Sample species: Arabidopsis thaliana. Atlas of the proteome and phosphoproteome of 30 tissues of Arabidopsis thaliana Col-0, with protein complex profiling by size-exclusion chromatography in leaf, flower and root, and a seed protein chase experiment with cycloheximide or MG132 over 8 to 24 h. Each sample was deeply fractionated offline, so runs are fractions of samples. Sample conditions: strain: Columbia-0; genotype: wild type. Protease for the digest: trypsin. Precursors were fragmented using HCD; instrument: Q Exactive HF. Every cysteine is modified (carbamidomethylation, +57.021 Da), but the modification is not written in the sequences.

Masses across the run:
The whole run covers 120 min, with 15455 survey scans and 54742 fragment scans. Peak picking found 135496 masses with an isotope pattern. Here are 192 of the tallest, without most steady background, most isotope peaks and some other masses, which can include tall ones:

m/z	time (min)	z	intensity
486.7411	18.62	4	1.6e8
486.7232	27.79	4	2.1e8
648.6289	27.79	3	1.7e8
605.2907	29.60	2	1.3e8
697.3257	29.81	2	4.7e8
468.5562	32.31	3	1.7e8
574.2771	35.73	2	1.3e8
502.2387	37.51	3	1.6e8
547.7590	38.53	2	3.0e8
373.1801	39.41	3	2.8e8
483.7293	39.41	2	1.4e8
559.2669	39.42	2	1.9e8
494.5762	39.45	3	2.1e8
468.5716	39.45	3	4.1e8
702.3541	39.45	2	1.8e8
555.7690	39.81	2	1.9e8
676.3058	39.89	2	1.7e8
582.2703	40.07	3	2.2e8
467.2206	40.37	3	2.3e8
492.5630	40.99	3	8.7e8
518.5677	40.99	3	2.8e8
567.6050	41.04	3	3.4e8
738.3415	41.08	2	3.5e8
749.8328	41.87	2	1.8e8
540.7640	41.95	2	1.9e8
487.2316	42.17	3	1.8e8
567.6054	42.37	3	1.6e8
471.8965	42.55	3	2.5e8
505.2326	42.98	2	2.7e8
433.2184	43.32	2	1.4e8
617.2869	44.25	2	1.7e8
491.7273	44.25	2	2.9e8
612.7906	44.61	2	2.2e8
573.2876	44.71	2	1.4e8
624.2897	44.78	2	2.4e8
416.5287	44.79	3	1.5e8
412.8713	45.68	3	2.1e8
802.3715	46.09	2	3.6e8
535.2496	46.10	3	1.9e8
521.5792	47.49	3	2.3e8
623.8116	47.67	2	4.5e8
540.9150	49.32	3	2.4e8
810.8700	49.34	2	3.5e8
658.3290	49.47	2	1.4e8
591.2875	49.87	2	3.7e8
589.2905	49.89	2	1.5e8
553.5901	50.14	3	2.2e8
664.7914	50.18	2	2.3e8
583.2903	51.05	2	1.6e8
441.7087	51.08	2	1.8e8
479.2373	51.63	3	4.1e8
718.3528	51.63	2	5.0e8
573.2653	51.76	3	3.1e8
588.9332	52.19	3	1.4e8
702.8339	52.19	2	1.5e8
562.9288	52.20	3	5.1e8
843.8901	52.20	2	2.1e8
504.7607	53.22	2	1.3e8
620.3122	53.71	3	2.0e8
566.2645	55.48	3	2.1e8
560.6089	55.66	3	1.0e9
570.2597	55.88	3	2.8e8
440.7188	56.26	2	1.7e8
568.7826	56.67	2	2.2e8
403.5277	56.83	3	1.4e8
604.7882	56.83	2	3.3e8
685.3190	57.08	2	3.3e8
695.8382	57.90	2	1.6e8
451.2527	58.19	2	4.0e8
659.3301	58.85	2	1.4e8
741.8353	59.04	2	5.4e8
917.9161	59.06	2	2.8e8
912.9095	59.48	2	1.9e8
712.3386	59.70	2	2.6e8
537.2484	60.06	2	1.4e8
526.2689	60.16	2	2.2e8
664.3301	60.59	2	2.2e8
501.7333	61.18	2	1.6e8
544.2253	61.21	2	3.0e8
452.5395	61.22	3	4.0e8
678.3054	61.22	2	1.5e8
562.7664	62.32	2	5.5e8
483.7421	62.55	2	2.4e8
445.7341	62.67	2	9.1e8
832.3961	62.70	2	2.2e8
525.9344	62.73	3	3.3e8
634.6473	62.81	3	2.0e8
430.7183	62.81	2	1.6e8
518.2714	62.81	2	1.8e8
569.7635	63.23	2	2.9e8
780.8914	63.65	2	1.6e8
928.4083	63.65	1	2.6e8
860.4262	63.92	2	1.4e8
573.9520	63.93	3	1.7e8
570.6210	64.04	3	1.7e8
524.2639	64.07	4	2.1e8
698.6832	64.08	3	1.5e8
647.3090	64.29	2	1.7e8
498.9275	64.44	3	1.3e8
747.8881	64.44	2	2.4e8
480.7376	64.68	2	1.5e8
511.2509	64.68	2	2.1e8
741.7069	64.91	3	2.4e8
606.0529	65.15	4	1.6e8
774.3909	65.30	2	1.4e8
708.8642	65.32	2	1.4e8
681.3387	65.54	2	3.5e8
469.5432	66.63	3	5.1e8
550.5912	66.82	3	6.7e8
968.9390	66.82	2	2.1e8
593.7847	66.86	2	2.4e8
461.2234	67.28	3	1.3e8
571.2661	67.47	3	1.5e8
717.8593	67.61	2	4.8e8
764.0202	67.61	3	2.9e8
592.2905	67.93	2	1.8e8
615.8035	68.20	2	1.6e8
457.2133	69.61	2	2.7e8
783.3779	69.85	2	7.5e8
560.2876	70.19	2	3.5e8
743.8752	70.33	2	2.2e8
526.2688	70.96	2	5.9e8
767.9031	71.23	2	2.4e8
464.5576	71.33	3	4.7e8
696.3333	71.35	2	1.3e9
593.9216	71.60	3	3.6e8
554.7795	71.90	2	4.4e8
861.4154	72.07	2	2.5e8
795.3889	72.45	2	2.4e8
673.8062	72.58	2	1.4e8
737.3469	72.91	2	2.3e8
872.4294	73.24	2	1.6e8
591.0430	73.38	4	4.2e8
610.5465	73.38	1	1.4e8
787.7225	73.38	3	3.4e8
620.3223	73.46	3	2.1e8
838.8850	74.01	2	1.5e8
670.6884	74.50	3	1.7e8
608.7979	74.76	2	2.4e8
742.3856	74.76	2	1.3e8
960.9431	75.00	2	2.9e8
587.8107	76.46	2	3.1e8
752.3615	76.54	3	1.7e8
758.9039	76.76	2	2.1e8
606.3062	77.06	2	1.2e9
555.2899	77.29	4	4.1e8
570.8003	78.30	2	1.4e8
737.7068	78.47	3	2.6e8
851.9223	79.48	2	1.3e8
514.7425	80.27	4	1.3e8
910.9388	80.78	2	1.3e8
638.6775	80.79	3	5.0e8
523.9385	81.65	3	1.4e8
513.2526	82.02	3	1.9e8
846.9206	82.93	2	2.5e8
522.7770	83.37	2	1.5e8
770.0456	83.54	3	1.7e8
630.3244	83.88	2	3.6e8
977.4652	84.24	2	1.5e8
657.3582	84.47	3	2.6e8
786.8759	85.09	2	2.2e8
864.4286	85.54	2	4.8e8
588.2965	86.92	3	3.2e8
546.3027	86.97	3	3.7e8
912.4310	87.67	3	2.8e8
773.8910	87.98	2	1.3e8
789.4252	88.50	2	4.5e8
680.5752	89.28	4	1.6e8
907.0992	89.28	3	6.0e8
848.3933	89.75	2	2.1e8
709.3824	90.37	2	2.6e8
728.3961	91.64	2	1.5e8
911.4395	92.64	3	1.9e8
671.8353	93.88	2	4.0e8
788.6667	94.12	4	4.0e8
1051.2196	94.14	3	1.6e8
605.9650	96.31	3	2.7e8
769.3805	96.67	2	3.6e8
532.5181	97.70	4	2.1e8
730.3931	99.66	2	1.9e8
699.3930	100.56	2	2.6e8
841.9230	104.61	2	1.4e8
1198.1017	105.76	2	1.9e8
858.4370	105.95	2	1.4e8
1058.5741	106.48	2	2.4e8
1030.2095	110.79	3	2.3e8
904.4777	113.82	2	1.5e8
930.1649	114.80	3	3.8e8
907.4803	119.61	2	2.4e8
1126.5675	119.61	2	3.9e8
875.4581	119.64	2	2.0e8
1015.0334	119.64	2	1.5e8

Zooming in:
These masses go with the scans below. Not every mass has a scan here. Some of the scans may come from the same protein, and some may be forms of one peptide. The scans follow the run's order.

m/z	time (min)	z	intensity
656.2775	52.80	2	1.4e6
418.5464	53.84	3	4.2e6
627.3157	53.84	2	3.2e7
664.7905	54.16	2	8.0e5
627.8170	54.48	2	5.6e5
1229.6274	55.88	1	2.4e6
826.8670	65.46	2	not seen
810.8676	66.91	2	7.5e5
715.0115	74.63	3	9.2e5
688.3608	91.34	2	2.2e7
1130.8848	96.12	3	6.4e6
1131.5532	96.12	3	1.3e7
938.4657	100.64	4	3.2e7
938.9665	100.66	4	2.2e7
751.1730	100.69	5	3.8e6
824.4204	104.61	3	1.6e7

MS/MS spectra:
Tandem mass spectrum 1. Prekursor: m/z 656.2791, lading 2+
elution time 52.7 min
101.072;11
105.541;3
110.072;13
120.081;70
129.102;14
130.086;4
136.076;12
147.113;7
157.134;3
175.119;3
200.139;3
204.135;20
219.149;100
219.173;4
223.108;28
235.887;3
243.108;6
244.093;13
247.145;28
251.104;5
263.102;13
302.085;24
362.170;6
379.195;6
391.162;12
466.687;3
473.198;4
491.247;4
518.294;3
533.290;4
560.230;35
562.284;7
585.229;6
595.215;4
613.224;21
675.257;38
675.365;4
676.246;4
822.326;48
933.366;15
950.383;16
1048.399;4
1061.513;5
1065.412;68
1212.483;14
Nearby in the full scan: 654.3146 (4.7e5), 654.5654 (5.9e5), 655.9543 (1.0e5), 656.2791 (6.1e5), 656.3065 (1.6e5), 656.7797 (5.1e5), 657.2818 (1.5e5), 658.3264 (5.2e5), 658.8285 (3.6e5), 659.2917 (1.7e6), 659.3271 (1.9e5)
Marked peaks: 147.11 -> y1; 204.14 -> y2; 473.20 -> y5; 560.23 -> y6; 675.26 -> y7; 822.33 -> y8; 950.38 -> y9; 1065.41 -> y10; 1212.48 -> y11; 247.15 -> b2; 362.17 -> b3; 129.10 -> y1-H2O; 130.09 -> y1-NH3; 933.37 -> y9-NH3; 466.69 -> y9-H2O++; 219.15 -> a2; 244.09 -> DQ internal; 263.10 -> FD internal; 391.16 -> FDQ internal; 101.07 -> Imm-Q; 120.08 -> Imm-F
Assignment: VFDQFDSN[Ammonia-loss]GDGK (leaning)
Source protein: Probable calcium-binding protein CML27 (CML27, Q9LE22), if the peptide is right

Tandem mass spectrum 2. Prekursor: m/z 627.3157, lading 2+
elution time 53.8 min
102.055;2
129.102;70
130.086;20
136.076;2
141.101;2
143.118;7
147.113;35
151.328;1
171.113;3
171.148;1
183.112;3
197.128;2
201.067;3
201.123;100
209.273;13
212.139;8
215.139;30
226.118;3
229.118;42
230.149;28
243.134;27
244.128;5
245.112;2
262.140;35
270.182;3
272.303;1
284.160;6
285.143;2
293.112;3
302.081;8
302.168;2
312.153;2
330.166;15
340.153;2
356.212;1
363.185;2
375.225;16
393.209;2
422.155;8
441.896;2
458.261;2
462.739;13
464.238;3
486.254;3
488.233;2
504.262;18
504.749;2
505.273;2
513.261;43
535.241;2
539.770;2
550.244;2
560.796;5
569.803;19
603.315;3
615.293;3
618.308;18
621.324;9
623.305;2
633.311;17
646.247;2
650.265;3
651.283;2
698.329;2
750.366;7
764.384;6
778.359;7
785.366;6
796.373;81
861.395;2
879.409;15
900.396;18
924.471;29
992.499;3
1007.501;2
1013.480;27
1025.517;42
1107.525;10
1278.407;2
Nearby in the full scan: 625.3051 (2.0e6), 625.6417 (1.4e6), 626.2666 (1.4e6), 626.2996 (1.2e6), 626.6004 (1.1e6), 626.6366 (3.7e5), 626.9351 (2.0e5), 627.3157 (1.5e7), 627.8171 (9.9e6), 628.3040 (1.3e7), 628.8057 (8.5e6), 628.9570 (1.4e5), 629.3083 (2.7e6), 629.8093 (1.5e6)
Marked peaks: 147.11 -> y1; 262.14 -> y2; 375.23 -> y3; 504.26 -> y4; 633.31 -> y5; 796.37 -> y6; 924.47 -> y7; 462.74 -> y7++; 1025.52 -> y8; 513.26 -> y8++; 569.80 -> y9++; 229.12 -> b2; 330.17 -> b3; 458.26 -> b4; 621.32 -> b5; 750.37 -> b6; 879.41 -> b7; 992.50 -> b8; 1107.53 -> b9; 129.10 -> y1-H2O; 130.09 -> y1-NH3; 244.13 -> y2-H2O; 245.11 -> y2-NH3; 486.25 -> y4-H2O; 615.29 -> y5-H2O; 778.36 -> y6-H2O; 1007.50 -> y8-H2O; 504.75 -> y8-NH3++; 560.80 -> y9-H2O++; 312.15 -> b3-H2O; 603.32 -> b5-H2O; 861.40 -> b7-H2O; 488.23 -> b8-NH3++; 201.12 -> a2; 302.17 -> a3; 618.31 -> p-H2O++; 197.13 -> LT-H2O internal; 212.14 -> TK-H2O internal; 215.14 -> LT internal; 230.15 -> TK internal; 243.13 -> EL internal; 293.11 -> YE internal; 422.16 -> YEE internal; 535.24 -> YEEL internal; 102.06 -> Imm-E; 136.08 -> Imm-Y
Assignment: DLTKYEELDK (confident)
Source protein: Transmembrane 9 superfamily member 12 (TMN12, F4JRE0)

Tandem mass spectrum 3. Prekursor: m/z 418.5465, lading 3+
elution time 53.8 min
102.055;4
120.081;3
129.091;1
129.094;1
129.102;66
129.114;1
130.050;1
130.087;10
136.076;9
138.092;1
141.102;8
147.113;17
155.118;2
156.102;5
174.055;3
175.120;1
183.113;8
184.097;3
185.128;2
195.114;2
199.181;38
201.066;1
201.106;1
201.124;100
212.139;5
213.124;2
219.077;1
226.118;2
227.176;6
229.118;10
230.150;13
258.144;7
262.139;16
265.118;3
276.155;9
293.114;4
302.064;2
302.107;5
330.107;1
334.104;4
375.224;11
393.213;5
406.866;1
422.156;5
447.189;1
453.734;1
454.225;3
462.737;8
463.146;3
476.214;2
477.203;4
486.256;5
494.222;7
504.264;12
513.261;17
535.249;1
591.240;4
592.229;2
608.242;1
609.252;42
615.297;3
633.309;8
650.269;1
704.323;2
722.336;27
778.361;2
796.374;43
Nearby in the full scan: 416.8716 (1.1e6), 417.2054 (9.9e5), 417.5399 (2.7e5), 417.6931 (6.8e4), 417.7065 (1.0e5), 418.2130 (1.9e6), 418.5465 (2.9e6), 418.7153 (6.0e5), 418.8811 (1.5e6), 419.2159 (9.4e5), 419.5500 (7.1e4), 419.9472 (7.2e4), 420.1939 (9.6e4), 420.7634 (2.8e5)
Same neutral mass as scan 2, in a different charge state and at about the same time. Shared peaks include scan 2's y1, y2, y3, y4, y5, y6, y7++ and y8++.
Marked peaks: 147.11 -> y1; 262.14 -> y2; 375.22 -> y3; 504.26 -> y4; 633.31 -> y5; 796.37 -> y6; 462.74 -> y7++; 513.26 -> y8++; 229.12 -> b2; 129.10 -> y1-H2O; 130.09 -> y1-NH3; 486.26 -> y4-H2O; 615.30 -> y5-H2O; 778.36 -> y6-H2O; 453.73 -> y7-H2O++; 454.23 -> y7-NH3++; 201.12 -> a2; 212.14 -> TK-H2O internal; 230.15 -> TK internal; 265.12 -> YE-CO internal; 293.11 -> YE internal; 393.21 -> TKY internal; 422.16 -> YEE internal; 102.06 -> Imm-E; 136.08 -> Imm-Y
Assignment: DLTKYEELDK (confident)
Source protein: Transmembrane 9 superfamily member 12 (TMN12, F4JRE0)

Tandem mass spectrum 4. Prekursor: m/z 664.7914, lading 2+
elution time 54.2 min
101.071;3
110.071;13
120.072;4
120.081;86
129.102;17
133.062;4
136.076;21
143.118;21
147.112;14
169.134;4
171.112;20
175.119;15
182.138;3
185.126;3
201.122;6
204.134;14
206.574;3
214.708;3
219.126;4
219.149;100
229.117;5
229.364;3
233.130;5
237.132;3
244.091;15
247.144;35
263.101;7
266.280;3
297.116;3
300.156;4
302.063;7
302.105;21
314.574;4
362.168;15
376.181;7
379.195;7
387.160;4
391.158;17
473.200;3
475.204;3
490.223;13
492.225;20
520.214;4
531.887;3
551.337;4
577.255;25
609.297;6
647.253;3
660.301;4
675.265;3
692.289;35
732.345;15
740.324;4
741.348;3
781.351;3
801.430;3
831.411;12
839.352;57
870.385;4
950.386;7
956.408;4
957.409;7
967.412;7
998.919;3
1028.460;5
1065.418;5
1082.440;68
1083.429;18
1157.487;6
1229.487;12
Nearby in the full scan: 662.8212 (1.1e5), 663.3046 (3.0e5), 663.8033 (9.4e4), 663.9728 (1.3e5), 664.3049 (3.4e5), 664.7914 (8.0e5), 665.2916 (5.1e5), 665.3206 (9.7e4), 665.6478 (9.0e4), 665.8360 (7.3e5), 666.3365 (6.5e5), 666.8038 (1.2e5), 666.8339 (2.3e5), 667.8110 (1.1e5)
Marked peaks: 147.11 -> y1; 204.13 -> y2; 376.18 -> y4; 577.26 -> y6; 692.29 -> y7; 967.41 -> y9; 1082.44 -> y10; 1229.49 -> y11; 247.14 -> b2; 362.17 -> b3; 490.22 -> b4; 839.35 -> b7; 129.10 -> y1-H2O; 675.27 -> y7-NH3; 950.39 -> y9-NH3; 475.20 -> y9-H2O++; 1065.42 -> y10-NH3; 473.20 -> b4-NH3; 219.15 -> a2; 244.09 -> DQ internal; 263.10 -> FD internal; 391.16 -> FDQ internal; 101.07 -> Imm-Q; 120.08 -> Imm-F
Assignment: VFDQFDSNGDGK (confident)
Source protein: Probable calcium-binding protein CML27 (CML27, Q9LE22)

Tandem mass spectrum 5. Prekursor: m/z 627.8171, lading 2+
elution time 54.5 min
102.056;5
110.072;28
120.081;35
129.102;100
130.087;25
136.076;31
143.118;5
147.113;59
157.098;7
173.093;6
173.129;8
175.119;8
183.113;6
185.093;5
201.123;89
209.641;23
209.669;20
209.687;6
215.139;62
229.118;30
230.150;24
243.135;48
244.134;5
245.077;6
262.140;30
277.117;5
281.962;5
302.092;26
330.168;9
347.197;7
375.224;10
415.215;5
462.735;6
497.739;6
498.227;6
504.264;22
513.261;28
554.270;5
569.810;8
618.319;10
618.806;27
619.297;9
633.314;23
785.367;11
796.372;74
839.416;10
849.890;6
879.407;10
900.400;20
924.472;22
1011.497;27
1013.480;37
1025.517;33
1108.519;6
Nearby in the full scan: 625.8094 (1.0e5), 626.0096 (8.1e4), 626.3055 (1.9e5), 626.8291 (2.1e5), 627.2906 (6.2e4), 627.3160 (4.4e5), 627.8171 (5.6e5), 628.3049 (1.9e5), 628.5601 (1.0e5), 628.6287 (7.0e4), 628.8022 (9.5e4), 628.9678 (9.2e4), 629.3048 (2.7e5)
Marked peaks: 147.11 -> y1; 262.14 -> y2; 375.22 -> y3; 504.26 -> y4; 633.31 -> y5; 796.37 -> y6; 924.47 -> y7; 462.74 -> y7++; 1025.52 -> y8; 513.26 -> y8++; 569.81 -> y9++; 229.12 -> b2; 330.17 -> b3; 879.41 -> b7; 554.27 -> b9++; 129.10 -> y1-H2O; 130.09 -> y1-NH3; 244.13 -> y2-H2O; 201.12 -> a2; 618.32 -> p-H2O++; 618.81 -> p-NH3++; 215.14 -> LT internal; 230.15 -> TK internal; 243.14 -> EL internal; 102.06 -> Imm-E; 136.08 -> Imm-Y
Assignment: DLTKYEELDK via the M+1 peak (confident)
Source protein: Transmembrane 9 superfamily member 12 (TMN12, F4JRE0)

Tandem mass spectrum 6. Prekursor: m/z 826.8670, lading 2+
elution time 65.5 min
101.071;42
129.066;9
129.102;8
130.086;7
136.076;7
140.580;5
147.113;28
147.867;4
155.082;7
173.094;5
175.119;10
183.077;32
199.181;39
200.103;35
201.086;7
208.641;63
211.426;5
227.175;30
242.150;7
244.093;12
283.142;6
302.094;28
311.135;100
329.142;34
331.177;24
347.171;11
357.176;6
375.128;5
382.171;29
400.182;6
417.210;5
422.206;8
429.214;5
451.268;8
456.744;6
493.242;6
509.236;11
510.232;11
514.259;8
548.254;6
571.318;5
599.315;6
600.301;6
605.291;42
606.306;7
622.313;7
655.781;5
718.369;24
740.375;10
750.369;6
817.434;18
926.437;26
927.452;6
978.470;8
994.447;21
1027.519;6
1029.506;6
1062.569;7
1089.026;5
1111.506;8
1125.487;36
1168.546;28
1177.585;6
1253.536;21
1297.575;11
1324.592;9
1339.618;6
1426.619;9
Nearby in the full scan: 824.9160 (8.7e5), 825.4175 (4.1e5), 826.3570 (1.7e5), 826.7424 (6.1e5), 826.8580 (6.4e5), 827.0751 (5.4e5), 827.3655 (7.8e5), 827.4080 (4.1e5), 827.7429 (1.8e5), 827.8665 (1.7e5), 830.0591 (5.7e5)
Marked peaks: 147.11 -> y1; 422.21 -> y3; 509.24 -> y4; 622.31 -> y5; 994.45 -> y8; 1125.49 -> y9; 1253.54 -> y10; 1324.59 -> y11; 201.09 -> b2; 329.14 -> b3; 400.18 -> b4; 129.10 -> y1-H2O; 130.09 -> y1-NH3; 347.17 -> y2-H2O; 605.29 -> y5-NH3; 183.08 -> b2-H2O; 311.14 -> b3-H2O; 382.17 -> b4-H2O; 510.23 -> b5-H2O; 173.09 -> a2; 101.07 -> Imm-Q
Assignment: EAQAQMNEELSGW[Dioxidation]K (fairly confident)
Source protein: Transmembrane 9 superfamily member 12 (TMN12, F4JRE0) (or a close relative)

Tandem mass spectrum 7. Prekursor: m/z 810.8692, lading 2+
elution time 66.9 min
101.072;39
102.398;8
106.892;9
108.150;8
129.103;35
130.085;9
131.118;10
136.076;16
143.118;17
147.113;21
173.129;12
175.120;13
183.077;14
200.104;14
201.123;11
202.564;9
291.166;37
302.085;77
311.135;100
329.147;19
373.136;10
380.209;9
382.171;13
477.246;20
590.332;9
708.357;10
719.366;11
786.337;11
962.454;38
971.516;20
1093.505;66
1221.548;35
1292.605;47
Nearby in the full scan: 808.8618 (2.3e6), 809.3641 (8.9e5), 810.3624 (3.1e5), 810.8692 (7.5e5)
Against scan 6, the neutral mass is about 32.00 Da lighter. Shared peaks include scan 6's b3 and y1. Moved by the same mass: that scan's y4 to 477.25, y5 to 590.33, y8 to 962.45, y9 to 1093.51, y10 to 1221.55.
Marked peaks: 147.11 -> y1; 477.25 -> y4; 590.33 -> y5; 719.37 -> y6; 962.45 -> y8; 1093.51 -> y9; 1221.55 -> y10; 1292.61 -> y11; 329.15 -> b3; 129.10 -> y1-H2O; 130.09 -> y1-NH3; 183.08 -> b2-H2O; 311.14 -> b3-H2O; 382.17 -> b4-H2O; 173.13 -> LS-CO internal; 200.10 -> AQ internal; 201.12 -> LS internal; 373.14 -> NEE internal; 101.07 -> Imm-Q
Assignment: EAQAQMNEELSGWK (confident)
Source protein: Transmembrane 9 superfamily member 12 (TMN12, F4JRE0) (or a close relative)

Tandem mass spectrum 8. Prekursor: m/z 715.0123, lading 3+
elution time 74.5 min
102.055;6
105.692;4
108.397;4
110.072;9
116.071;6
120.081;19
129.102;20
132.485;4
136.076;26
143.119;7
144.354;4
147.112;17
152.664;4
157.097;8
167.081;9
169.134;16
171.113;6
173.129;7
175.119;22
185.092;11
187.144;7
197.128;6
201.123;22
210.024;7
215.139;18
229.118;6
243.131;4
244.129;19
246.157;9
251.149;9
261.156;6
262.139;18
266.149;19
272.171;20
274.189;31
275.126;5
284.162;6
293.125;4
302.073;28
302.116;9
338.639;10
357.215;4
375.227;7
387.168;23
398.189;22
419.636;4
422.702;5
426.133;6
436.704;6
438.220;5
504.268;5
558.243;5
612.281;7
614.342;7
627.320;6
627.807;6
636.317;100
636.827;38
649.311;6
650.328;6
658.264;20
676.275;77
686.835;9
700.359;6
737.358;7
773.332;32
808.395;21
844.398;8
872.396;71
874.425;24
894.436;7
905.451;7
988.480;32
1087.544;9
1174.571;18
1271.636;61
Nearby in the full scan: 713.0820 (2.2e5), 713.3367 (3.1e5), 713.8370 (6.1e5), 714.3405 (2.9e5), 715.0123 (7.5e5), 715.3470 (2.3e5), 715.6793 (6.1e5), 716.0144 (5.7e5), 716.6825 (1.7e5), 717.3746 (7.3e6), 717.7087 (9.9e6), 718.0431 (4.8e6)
Marked peaks: 147.11 -> y1; 262.14 -> y2; 375.23 -> y3; 504.27 -> y4; 874.43 -> y7; 988.48 -> y8; 1087.54 -> y9; 1174.57 -> y10; 1271.64 -> y11; 636.32 -> y11++; 251.15 -> b2; 398.19 -> b3; 676.28 -> b5; 338.64 -> b5++; 773.33 -> b6; 387.17 -> b6++; 872.40 -> b7; 436.70 -> b7++; 129.10 -> y1-H2O; 244.13 -> y2-H2O; 357.22 -> y3-H2O; 627.32 -> y11-H2O++; 627.81 -> y11-NH3++; 612.28 -> b5-CH4SO; 658.26 -> b5-H2O; 808.40 -> b7-CH4SO; 905.45 -> b8-CH4SO; 844.40 -> a7; 157.10 -> PS-CO internal; 167.08 -> PS-H2O internal; 169.13 -> PV-CO internal; 185.09 -> PS internal; 197.13 -> PV internal; 201.12 -> LD-CO internal; 229.12 -> LD internal; 266.15 -> VPS-H2O internal; 284.16 -> VPS internal; 426.13 -> M[Oxidation]YD internal; 102.06 -> Imm-E; 110.07 -> Imm-H; 136.08 -> Imm-Y
Assignment: LHM[Oxidation]YDPVPSVNCPLELDK (confident)
Source protein: Transmembrane 9 superfamily member 12 (TMN12, F4JRE0)

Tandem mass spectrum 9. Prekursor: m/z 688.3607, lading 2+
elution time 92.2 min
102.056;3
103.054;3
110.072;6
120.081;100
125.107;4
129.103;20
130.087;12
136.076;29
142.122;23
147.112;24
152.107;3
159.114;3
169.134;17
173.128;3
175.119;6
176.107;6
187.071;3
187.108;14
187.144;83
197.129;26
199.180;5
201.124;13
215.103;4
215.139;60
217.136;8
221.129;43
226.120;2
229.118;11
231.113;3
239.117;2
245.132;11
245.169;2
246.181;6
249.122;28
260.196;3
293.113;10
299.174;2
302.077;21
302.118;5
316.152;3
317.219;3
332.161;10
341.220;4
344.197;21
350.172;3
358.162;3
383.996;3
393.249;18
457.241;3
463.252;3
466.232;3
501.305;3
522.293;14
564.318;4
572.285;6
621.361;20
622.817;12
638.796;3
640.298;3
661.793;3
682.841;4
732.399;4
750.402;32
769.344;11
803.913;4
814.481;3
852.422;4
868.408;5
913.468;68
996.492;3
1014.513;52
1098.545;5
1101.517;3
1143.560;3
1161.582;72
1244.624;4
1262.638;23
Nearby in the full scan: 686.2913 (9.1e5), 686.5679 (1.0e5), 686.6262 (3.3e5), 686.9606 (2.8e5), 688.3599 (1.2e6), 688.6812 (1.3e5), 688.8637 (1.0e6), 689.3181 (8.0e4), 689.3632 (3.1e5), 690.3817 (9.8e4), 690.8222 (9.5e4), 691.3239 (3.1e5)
Marked peaks: 147.11 -> y1; 246.18 -> y2; 393.25 -> y3; 522.29 -> y4; 621.36 -> y5; 750.40 -> y6; 913.47 -> y7; 457.24 -> y7++; 1014.51 -> y8; 1161.58 -> y9; 1262.64 -> y10; 215.14 -> b2; 463.25 -> b4; 129.10 -> y1-H2O; 130.09 -> y1-NH3; 732.40 -> y6-H2O; 1143.56 -> y9-H2O; 572.29 -> y9-H2O++; 1244.62 -> y10-H2O; 622.82 -> y10-H2O++; 197.13 -> b2-H2O; 344.20 -> b3-H2O; 187.14 -> a2; 201.12 -> EV-CO internal; 221.13 -> TF-CO internal; 229.12 -> EV internal; 231.11 -> TF-H2O internal; 249.12 -> TF internal; 293.11 -> YE internal; 332.16 -> TFT-H2O internal; 350.17 -> TFT internal; 358.16 -> EVE internal; 102.06 -> Imm-E; 120.08 -> Imm-F; 136.08 -> Imm-Y
Assignment: ITFTYEVEFVK (confident)
Source protein: Transmembrane 9 superfamily member 12 (TMN12, F4JRE0)

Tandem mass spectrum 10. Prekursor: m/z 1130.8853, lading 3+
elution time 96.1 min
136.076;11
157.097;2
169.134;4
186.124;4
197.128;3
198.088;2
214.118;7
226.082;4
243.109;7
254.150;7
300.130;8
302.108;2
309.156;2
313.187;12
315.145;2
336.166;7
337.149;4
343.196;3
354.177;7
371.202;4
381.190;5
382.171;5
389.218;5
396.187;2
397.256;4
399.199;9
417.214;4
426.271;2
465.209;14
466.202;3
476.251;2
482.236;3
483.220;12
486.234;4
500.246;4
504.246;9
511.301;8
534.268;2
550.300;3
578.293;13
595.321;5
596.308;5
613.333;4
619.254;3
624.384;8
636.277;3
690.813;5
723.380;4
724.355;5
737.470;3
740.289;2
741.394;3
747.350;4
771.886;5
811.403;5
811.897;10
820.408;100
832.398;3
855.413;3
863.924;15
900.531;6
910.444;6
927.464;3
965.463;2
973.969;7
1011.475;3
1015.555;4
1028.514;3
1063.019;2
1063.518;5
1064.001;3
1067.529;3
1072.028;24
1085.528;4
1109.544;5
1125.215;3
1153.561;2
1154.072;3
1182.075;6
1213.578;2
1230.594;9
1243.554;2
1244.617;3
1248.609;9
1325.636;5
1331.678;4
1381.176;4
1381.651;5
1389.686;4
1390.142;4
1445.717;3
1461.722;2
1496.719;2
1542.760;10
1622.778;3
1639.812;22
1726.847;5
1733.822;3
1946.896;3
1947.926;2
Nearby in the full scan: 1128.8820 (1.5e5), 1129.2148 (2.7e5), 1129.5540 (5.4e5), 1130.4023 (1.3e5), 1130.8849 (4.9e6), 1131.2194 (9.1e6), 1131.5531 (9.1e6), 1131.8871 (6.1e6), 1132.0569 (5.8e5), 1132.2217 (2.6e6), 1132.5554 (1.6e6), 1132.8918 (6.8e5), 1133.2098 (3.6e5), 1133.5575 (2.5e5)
Marked peaks: 397.26 -> y3; 511.30 -> y4; 624.38 -> y5; 737.47 -> y6; 900.53 -> y7; 1015.56 -> y8; 1244.62 -> y10; 1331.68 -> y11; 1445.72 -> y12; 1542.76 -> y13; 771.89 -> y13++; 1639.81 -> y14; 820.41 -> y14++; 1726.85 -> y15; 863.92 -> y15++; 1946.90 -> y17; 973.97 -> y17++; 1072.03 -> y19++; 1153.56 -> y20++; 1182.08 -> y21++; 1325.64 -> y23++; 1389.69 -> y24++; 1496.72 -> y26++; 243.11 -> b2; 300.13 -> b3; 399.20 -> b4; 500.25 -> b5; 613.33 -> b6; 741.39 -> b7; 927.46 -> b8; 1028.51 -> b9; 1085.53 -> b10; 1248.61 -> b11; 1622.78 -> b29++; 811.40 -> y14-H2O++; 811.90 -> y14-NH3++; 855.41 -> y15-NH3++; 965.46 -> y17-NH3++; 1063.02 -> y19-H2O++; 1063.52 -> y19-NH3++; 226.08 -> b2-NH3; 381.19 -> b4-H2O; 382.17 -> b4-NH3; 482.24 -> b5-H2O; 483.22 -> b5-NH3; 595.32 -> b6-H2O; 596.31 -> b6-NH3; 723.38 -> b7-H2O; 724.36 -> b7-NH3; 910.44 -> b8-NH3; 1011.48 -> b9-NH3; 1067.53 -> b10-H2O; 1230.59 -> b11-H2O; 1733.82 -> b16-H2O; 371.20 -> a4; 1125.22 -> p-NH3+++; 157.10 -> GV internal; 169.13 -> PV-CO internal; 197.13 -> PV internal; 254.15 -> PVG internal; 309.16 -> PPN internal; 315.15 -> QW internal; 343.20 -> TIQ internal; 396.19 -> SPPN internal; 417.21 -> GYPV internal; 504.25 -> PVGYS internal; 136.08 -> Imm-Y; 1154.07 -> y20++ isotope
Assignment: QNGVTIQWTGYPVGYSPPNSNDDYIINHLK (confident)
Source protein: Transmembrane 9 superfamily member 12 (TMN12, F4JRE0)

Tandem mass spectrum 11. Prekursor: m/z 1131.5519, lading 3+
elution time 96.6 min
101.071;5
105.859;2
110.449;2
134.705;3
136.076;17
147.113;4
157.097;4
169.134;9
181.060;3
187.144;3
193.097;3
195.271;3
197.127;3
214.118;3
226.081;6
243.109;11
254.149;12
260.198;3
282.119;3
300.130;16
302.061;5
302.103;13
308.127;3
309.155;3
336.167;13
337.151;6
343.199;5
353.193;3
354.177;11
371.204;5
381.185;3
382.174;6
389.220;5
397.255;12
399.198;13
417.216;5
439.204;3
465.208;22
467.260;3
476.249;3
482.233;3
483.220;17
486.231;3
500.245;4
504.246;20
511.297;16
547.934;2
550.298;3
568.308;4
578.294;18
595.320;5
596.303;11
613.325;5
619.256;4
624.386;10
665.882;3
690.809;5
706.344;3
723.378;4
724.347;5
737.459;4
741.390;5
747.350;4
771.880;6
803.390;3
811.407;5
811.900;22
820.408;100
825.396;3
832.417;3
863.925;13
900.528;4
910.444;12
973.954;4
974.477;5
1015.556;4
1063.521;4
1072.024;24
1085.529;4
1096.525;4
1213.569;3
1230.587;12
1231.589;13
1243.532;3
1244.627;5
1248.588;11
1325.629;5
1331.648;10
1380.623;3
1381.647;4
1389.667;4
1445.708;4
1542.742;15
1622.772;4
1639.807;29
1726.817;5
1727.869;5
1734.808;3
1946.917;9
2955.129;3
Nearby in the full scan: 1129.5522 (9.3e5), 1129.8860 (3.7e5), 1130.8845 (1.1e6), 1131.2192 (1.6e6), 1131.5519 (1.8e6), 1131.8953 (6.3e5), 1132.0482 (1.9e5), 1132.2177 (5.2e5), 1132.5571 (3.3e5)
Marked peaks: 147.11 -> y1; 260.20 -> y2; 397.26 -> y3; 511.30 -> y4; 624.39 -> y5; 737.46 -> y6; 900.53 -> y7; 1015.56 -> y8; 1244.63 -> y10; 1331.65 -> y11; 1445.71 -> y12; 1542.74 -> y13; 771.88 -> y13++; 1639.81 -> y14; 820.41 -> y14++; 1726.82 -> y15; 863.93 -> y15++; 1946.92 -> y17; 973.95 -> y17++; 1072.02 -> y19++; 1325.63 -> y23++; 1389.67 -> y24++; 243.11 -> b2; 300.13 -> b3; 399.20 -> b4; 500.25 -> b5; 613.33 -> b6; 741.39 -> b7; 1085.53 -> b10; 1248.59 -> b11; 1622.77 -> b29++; 811.41 -> y14-H2O++; 811.90 -> y14-NH3++; 1063.52 -> y19-NH3++; 226.08 -> b2-NH3; 282.12 -> b3-H2O; 381.19 -> b4-H2O; 382.17 -> b4-NH3; 482.23 -> b5-H2O; 483.22 -> b5-NH3; 595.32 -> b6-H2O; 596.30 -> b6-NH3; 723.38 -> b7-H2O; 910.44 -> b8-NH3; 1230.59 -> b11-H2O; 1231.59 -> b11-NH3; 1734.81 -> b16-NH3; 101.07 -> a1; 371.20 -> a4; 157.10 -> GV internal; 169.13 -> PV-CO internal; 197.13 -> PV internal; 254.15 -> PVG internal; 309.16 -> PPN internal; 343.20 -> TIQ internal; 417.22 -> GYPV internal; 504.25 -> PVGYS internal; 136.08 -> Imm-Y
Assignment: QNGVTIQWTGYPVGYSPPNSNDDYIINHLK via the M+2 peak (confident)
Source protein: Transmembrane 9 superfamily member 12 (TMN12, F4JRE0)

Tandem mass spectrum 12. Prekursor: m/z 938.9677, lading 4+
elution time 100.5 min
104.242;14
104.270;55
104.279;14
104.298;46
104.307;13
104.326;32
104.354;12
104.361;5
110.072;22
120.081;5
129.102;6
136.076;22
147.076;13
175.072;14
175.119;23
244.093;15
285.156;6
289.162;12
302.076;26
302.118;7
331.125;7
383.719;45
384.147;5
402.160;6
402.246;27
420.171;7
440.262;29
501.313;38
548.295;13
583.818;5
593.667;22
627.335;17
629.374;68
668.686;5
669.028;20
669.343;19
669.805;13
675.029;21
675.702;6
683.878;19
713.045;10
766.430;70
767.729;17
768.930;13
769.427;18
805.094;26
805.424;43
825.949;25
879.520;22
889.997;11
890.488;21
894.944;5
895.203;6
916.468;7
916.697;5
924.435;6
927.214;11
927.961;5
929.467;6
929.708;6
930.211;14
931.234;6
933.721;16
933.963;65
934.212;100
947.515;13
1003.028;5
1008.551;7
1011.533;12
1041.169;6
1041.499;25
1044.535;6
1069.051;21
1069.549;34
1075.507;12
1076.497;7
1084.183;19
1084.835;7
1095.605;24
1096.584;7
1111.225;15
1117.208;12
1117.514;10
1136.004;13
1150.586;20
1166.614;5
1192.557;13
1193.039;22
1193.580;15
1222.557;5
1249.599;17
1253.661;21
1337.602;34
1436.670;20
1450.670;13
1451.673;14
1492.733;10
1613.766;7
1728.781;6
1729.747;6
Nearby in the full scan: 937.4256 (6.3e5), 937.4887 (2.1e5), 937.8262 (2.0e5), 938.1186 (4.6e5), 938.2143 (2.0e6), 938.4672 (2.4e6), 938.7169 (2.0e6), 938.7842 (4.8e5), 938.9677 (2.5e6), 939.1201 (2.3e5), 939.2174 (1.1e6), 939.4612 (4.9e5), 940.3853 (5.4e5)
Marked peaks: 175.12 -> y1; 289.16 -> y2; 402.25 -> y3; 501.31 -> y4; 629.37 -> y5; 766.43 -> y6; 383.72 -> y6++; 879.52 -> y7; 440.26 -> y7++; 1008.55 -> y8; 1095.61 -> y9; 548.30 -> y9++; 1166.61 -> y10; 583.82 -> y10++; 1253.66 -> y11; 627.34 -> y11++; 683.88 -> y12++; 768.93 -> y14++; 825.95 -> y15++; 890.00 -> y16++; 593.67 -> y16+++; 947.52 -> y17++; 1011.53 -> y18++; 1069.05 -> y19++; 713.05 -> y19+++; 1150.59 -> y20++; 805.09 -> y21+++; 175.07 -> b2; 420.17 -> b5; 1075.51 -> b11; 1222.56 -> b12; 1337.60 -> b13; 1450.67 -> b14; 1613.77 -> b15; 1728.78 -> b16; 1136.00 -> b21++; 1192.56 -> b22++; 1492.73 -> b28++; 1041.17 -> b29+++; 1003.03 -> y18-NH3++; 244.09 -> b3-H2O; 331.13 -> b4-H2O; 402.16 -> b5-H2O; 147.08 -> a2; 933.72 -> p-H2O++++; 933.96 -> p-NH3++++; 285.16 -> NGL internal; 110.07 -> Imm-H; 120.08 -> Imm-F; 136.08 -> Imm-Y; 769.43 -> y14++ isotope; 805.42 -> y21+++ isotope; 934.21 -> p-NH3++++ isotope; 1041.50 -> b29+++ isotope; 1069.55 -> y19++ isotope; 1451.67 -> b14 isotope
Assignment: SSSSAAEIRDAFDLYDQDKNGLISASELHQVLNR via the M+3 peak (confident)
Source protein: Probable calcium-binding protein CML27 (CML27, Q9LE22)

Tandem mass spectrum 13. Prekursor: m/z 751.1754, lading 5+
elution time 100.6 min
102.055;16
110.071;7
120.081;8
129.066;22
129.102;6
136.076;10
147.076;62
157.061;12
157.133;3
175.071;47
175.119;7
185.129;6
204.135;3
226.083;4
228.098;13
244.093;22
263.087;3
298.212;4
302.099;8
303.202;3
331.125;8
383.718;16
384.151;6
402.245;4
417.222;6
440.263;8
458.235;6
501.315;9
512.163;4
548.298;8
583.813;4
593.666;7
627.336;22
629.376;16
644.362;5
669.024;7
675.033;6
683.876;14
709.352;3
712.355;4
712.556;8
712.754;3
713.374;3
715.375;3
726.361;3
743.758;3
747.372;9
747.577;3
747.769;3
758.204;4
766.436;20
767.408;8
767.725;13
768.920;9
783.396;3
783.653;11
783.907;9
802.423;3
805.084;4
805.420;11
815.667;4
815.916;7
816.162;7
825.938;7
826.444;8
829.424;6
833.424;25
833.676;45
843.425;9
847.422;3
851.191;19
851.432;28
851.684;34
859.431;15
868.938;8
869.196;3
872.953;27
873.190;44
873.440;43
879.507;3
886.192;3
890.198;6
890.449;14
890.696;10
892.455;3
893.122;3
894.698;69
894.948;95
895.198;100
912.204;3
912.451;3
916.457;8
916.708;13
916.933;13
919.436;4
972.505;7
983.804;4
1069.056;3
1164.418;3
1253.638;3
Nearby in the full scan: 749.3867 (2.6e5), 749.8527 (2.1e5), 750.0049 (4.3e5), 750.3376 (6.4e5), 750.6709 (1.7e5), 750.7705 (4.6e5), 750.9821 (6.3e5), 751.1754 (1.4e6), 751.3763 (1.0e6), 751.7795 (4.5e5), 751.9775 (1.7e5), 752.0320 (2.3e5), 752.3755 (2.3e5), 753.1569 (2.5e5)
Marked peaks: 175.12 -> y1; 402.25 -> y3; 501.32 -> y4; 629.38 -> y5; 766.44 -> y6; 383.72 -> y6++; 879.51 -> y7; 440.26 -> y7++; 548.30 -> y9++; 583.81 -> y10++; 1253.64 -> y11; 627.34 -> y11++; 683.88 -> y12++; 768.92 -> y14++; 825.94 -> y15++; 593.67 -> y16+++; 1069.06 -> y19++; 805.08 -> y21+++; 843.43 -> y22+++; 892.46 -> y23+++; 175.07 -> b2; 157.06 -> b2-H2O; 244.09 -> b3-H2O; 331.13 -> b4-H2O; 147.08 -> a2; 747.37 -> p-NH3^5; 102.06 -> Imm-E; 110.07 -> Imm-H; 120.08 -> Imm-F; 136.08 -> Imm-Y; 747.58 -> p-NH3^5 isotope; 805.42 -> y21+++ isotope; 826.44 -> y15++ isotope
Assignment: SSSSAAEIRDAFDLYDQDKNGLISASELHQVLNR via the M+2 peak (fairly confident) or SSSSAAEIRDAFDLYDQDKN[Deamidated]GLISASELHQVLNR via the M+1 peak (doubtful)
Deamidation and a 13C precursor both add about 1 Da.
Source protein: Probable calcium-binding protein CML27 (CML27, Q9LE22)

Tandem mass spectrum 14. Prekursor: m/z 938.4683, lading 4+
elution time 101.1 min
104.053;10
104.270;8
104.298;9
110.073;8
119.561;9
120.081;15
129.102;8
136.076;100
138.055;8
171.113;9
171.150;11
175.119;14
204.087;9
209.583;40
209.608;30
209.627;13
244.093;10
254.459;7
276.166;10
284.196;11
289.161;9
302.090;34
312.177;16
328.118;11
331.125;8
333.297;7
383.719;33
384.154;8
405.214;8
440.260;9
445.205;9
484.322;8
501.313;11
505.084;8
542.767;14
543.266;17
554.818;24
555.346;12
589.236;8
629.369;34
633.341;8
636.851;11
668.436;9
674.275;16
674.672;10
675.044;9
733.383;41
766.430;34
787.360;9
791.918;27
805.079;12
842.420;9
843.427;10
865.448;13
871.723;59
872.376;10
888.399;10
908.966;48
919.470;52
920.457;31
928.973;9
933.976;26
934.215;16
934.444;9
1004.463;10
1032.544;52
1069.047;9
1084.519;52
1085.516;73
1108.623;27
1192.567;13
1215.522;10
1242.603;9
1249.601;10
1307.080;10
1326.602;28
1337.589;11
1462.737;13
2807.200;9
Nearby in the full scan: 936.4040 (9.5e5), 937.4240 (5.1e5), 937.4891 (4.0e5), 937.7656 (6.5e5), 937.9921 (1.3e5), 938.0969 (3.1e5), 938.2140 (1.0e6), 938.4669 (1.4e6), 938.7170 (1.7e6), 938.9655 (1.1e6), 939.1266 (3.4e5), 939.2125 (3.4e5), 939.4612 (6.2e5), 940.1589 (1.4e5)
Marked peaks: 175.12 -> y1; 289.16 -> y2; 501.31 -> y4; 629.37 -> y5; 766.43 -> y6; 383.72 -> y6++; 440.26 -> y7++; 1069.05 -> y19++; 805.08 -> y21+++; 843.43 -> y22+++; 1004.46 -> b10; 1337.59 -> b13; 244.09 -> b3-H2O; 331.13 -> b4-H2O; 284.20 -> GLI internal; 110.07 -> Imm-H; 120.08 -> Imm-F; 136.08 -> Imm-Y
Assignment: SSSSAAEIRDAFDLYDQDKNGLISASELHQVLNR via the M+1 peak (fairly confident)
Source protein: Probable calcium-binding protein CML27 (CML27, Q9LE22)

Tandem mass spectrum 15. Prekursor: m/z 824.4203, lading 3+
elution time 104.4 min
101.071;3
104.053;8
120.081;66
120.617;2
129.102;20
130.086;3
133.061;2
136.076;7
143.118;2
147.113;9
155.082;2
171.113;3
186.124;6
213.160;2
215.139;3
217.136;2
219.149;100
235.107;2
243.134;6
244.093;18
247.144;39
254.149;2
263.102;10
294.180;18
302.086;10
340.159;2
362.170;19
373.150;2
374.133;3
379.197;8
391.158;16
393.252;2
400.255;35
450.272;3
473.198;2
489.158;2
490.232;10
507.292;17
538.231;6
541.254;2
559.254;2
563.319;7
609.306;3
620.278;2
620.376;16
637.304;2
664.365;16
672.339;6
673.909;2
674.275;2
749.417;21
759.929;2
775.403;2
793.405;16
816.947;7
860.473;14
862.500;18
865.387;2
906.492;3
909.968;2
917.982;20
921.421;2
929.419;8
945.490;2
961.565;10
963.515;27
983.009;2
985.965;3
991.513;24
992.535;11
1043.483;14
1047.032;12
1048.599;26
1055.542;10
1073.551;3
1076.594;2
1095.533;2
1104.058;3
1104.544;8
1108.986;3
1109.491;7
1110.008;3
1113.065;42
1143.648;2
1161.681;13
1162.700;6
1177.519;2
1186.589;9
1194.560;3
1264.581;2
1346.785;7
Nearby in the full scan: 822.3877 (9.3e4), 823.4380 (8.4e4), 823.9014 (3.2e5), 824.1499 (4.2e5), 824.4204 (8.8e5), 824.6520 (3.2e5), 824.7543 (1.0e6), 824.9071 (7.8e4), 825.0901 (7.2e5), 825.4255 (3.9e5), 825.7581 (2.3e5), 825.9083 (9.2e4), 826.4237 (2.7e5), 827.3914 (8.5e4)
Compared with scan 4, the neutral mass is about 1142.67 Da heavier. Recurring here: that scan's b2, b3, b4 and y1. Moved by the same mass: scan 4's y2 to 1346.79 (y13 here).
Marked peaks: 147.11 -> y1; 294.18 -> y2; 393.25 -> y3; 450.27 -> y4; 507.29 -> y5; 254.15 -> y5++; 620.38 -> y6; 749.42 -> y7; 862.50 -> y8; 961.57 -> y9; 1048.60 -> y10; 1161.68 -> y11; 1346.79 -> y13; 673.91 -> y13++; 759.93 -> y15++; 816.95 -> y16++; 860.47 -> y17++; 917.98 -> y18++; 991.51 -> y19++; 1055.54 -> y20++; 1113.07 -> y21++; 1186.59 -> y22++; 247.14 -> b2; 362.17 -> b3; 490.23 -> b4; 637.30 -> b5; 129.10 -> y1-H2O; 130.09 -> y1-NH3; 983.01 -> y19-NH3++; 1047.03 -> y20-NH3++; 1104.06 -> y21-H2O++; 1104.54 -> y21-NH3++; 473.20 -> b4-NH3; 620.28 -> b5-NH3; 219.15 -> a2; 609.31 -> a5; 143.12 -> LG-CO internal; 171.11 -> LG internal; 186.12 -> GK internal; 213.16 -> VL internal; 215.14 -> LE-CO internal; 235.11 -> FD-CO internal; 243.13 -> LE internal; 244.09 -> DQ internal; 263.10 -> FD internal; 391.16 -> FDQ internal; 538.23 -> FDQF internal; 101.07 -> Imm-Q; 120.08 -> Imm-F
Assignment: VFDQFDSNGDGKISVLELGGVFK (confident)
Source protein: Probable calcium-binding protein CML27 (CML27, Q9LE22)
Another precursor seems to contribute: MKNNAIVCNIGHFDNEIDMLGLETYPGVK, charge 4, m/z 823.90; its peaks: 400.26 -> y4; 563.32 -> y5; 664.37 -> y6; 793.41 -> y7; 906.49 -> y8; 963.52 -> y9; 1076.59 -> y10

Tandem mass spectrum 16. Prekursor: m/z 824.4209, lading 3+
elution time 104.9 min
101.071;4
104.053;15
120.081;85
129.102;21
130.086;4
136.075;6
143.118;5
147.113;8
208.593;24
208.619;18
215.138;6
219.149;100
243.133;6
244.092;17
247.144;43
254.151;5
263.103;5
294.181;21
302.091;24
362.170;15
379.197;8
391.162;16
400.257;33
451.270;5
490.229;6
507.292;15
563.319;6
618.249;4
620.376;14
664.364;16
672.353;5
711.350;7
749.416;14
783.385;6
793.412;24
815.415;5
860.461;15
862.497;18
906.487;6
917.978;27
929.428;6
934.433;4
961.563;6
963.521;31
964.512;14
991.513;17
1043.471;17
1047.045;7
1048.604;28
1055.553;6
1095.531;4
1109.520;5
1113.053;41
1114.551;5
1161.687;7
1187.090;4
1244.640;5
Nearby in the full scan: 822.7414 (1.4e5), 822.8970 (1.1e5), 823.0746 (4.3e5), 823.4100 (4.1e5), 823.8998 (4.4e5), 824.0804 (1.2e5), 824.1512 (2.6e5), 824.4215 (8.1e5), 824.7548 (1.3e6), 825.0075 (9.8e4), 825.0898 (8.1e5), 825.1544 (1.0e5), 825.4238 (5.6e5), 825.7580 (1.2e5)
Same precursor as scan 15. Shared peaks include that scan's y9, y10, y11, y17++, y18++, y19++, y20++ and y21++.
Marked peaks: 147.11 -> y1; 294.18 -> y2; 507.29 -> y5; 254.15 -> y5++; 620.38 -> y6; 749.42 -> y7; 862.50 -> y8; 961.56 -> y9; 1048.60 -> y10; 1161.69 -> y11; 860.46 -> y17++; 917.98 -> y18++; 991.51 -> y19++; 1055.55 -> y20++; 1113.05 -> y21++; 247.14 -> b2; 362.17 -> b3; 490.23 -> b4; 129.10 -> y1-H2O; 130.09 -> y1-NH3; 219.15 -> a2; 215.14 -> LE-CO internal; 243.13 -> LE internal; 244.09 -> DQ internal; 263.10 -> FD internal; 391.16 -> FDQ internal; 101.07 -> Imm-Q; 120.08 -> Imm-F
Assignment: VFDQFDSNGDGKISVLELGGVFK (confident)
Source protein: Probable calcium-binding protein CML27 (CML27, Q9LE22)

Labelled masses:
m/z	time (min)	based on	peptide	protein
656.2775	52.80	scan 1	VFDQFDSN[Ammonia-loss]GDGK (uncertain)	CML27, if the peptide is right
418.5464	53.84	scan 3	DLTKYEELDK	TMN12
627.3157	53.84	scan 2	DLTKYEELDK	TMN12
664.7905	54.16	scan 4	VFDQFDSNGDGK	CML27
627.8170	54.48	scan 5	DLTKYEELDK via the M+1 peak	TMN12
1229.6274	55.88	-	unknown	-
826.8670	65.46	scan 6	EAQAQMNEELSGW[Dioxidation]K	TMN12 (or a close relative)
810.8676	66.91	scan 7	EAQAQMNEELSGWK	TMN12 (or a close relative)
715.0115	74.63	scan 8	LHM[Oxidation]YDPVPSVNCPLELDK	TMN12
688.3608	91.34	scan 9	ITFTYEVEFVK	TMN12
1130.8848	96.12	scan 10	QNGVTIQWTGYPVGYSPPNSNDDYIINHLK	TMN12
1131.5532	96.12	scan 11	QNGVTIQWTGYPVGYSPPNSNDDYIINHLK via the M+2 peak	TMN12
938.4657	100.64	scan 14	SSSSAAEIRDAFDLYDQDKNGLISASELHQVLNR via the M+1 peak	CML27
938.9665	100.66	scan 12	SSSSAAEIRDAFDLYDQDKNGLISASELHQVLNR via the M+3 peak	CML27
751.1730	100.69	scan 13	SSSSAAEIRDAFDLYDQDKNGLISASELHQVLNR via the M+2 peak	CML27
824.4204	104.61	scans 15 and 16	VFDQFDSNGDGKISVLELGGVFK	CML27

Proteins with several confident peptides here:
- Scans 2, 3, 5, 6, 7, 8, 9, 10 and 11: 5 peptides of Transmembrane 9 superfamily member 12 (TMN12, F4JRE0). These scans cover residues 139-168, 227-244, 254-264 and 314-337 of its 652 residues. 1 of the peptides could also come from a close relative.
- Scans 4, 12, 13, 14, 15 and 16: 3 peptides of Probable calcium-binding protein CML27 (CML27, Q9LE22). These scans cover residues 27-49 and 86-119 of its 170 residues. Scan 1 may belong here too.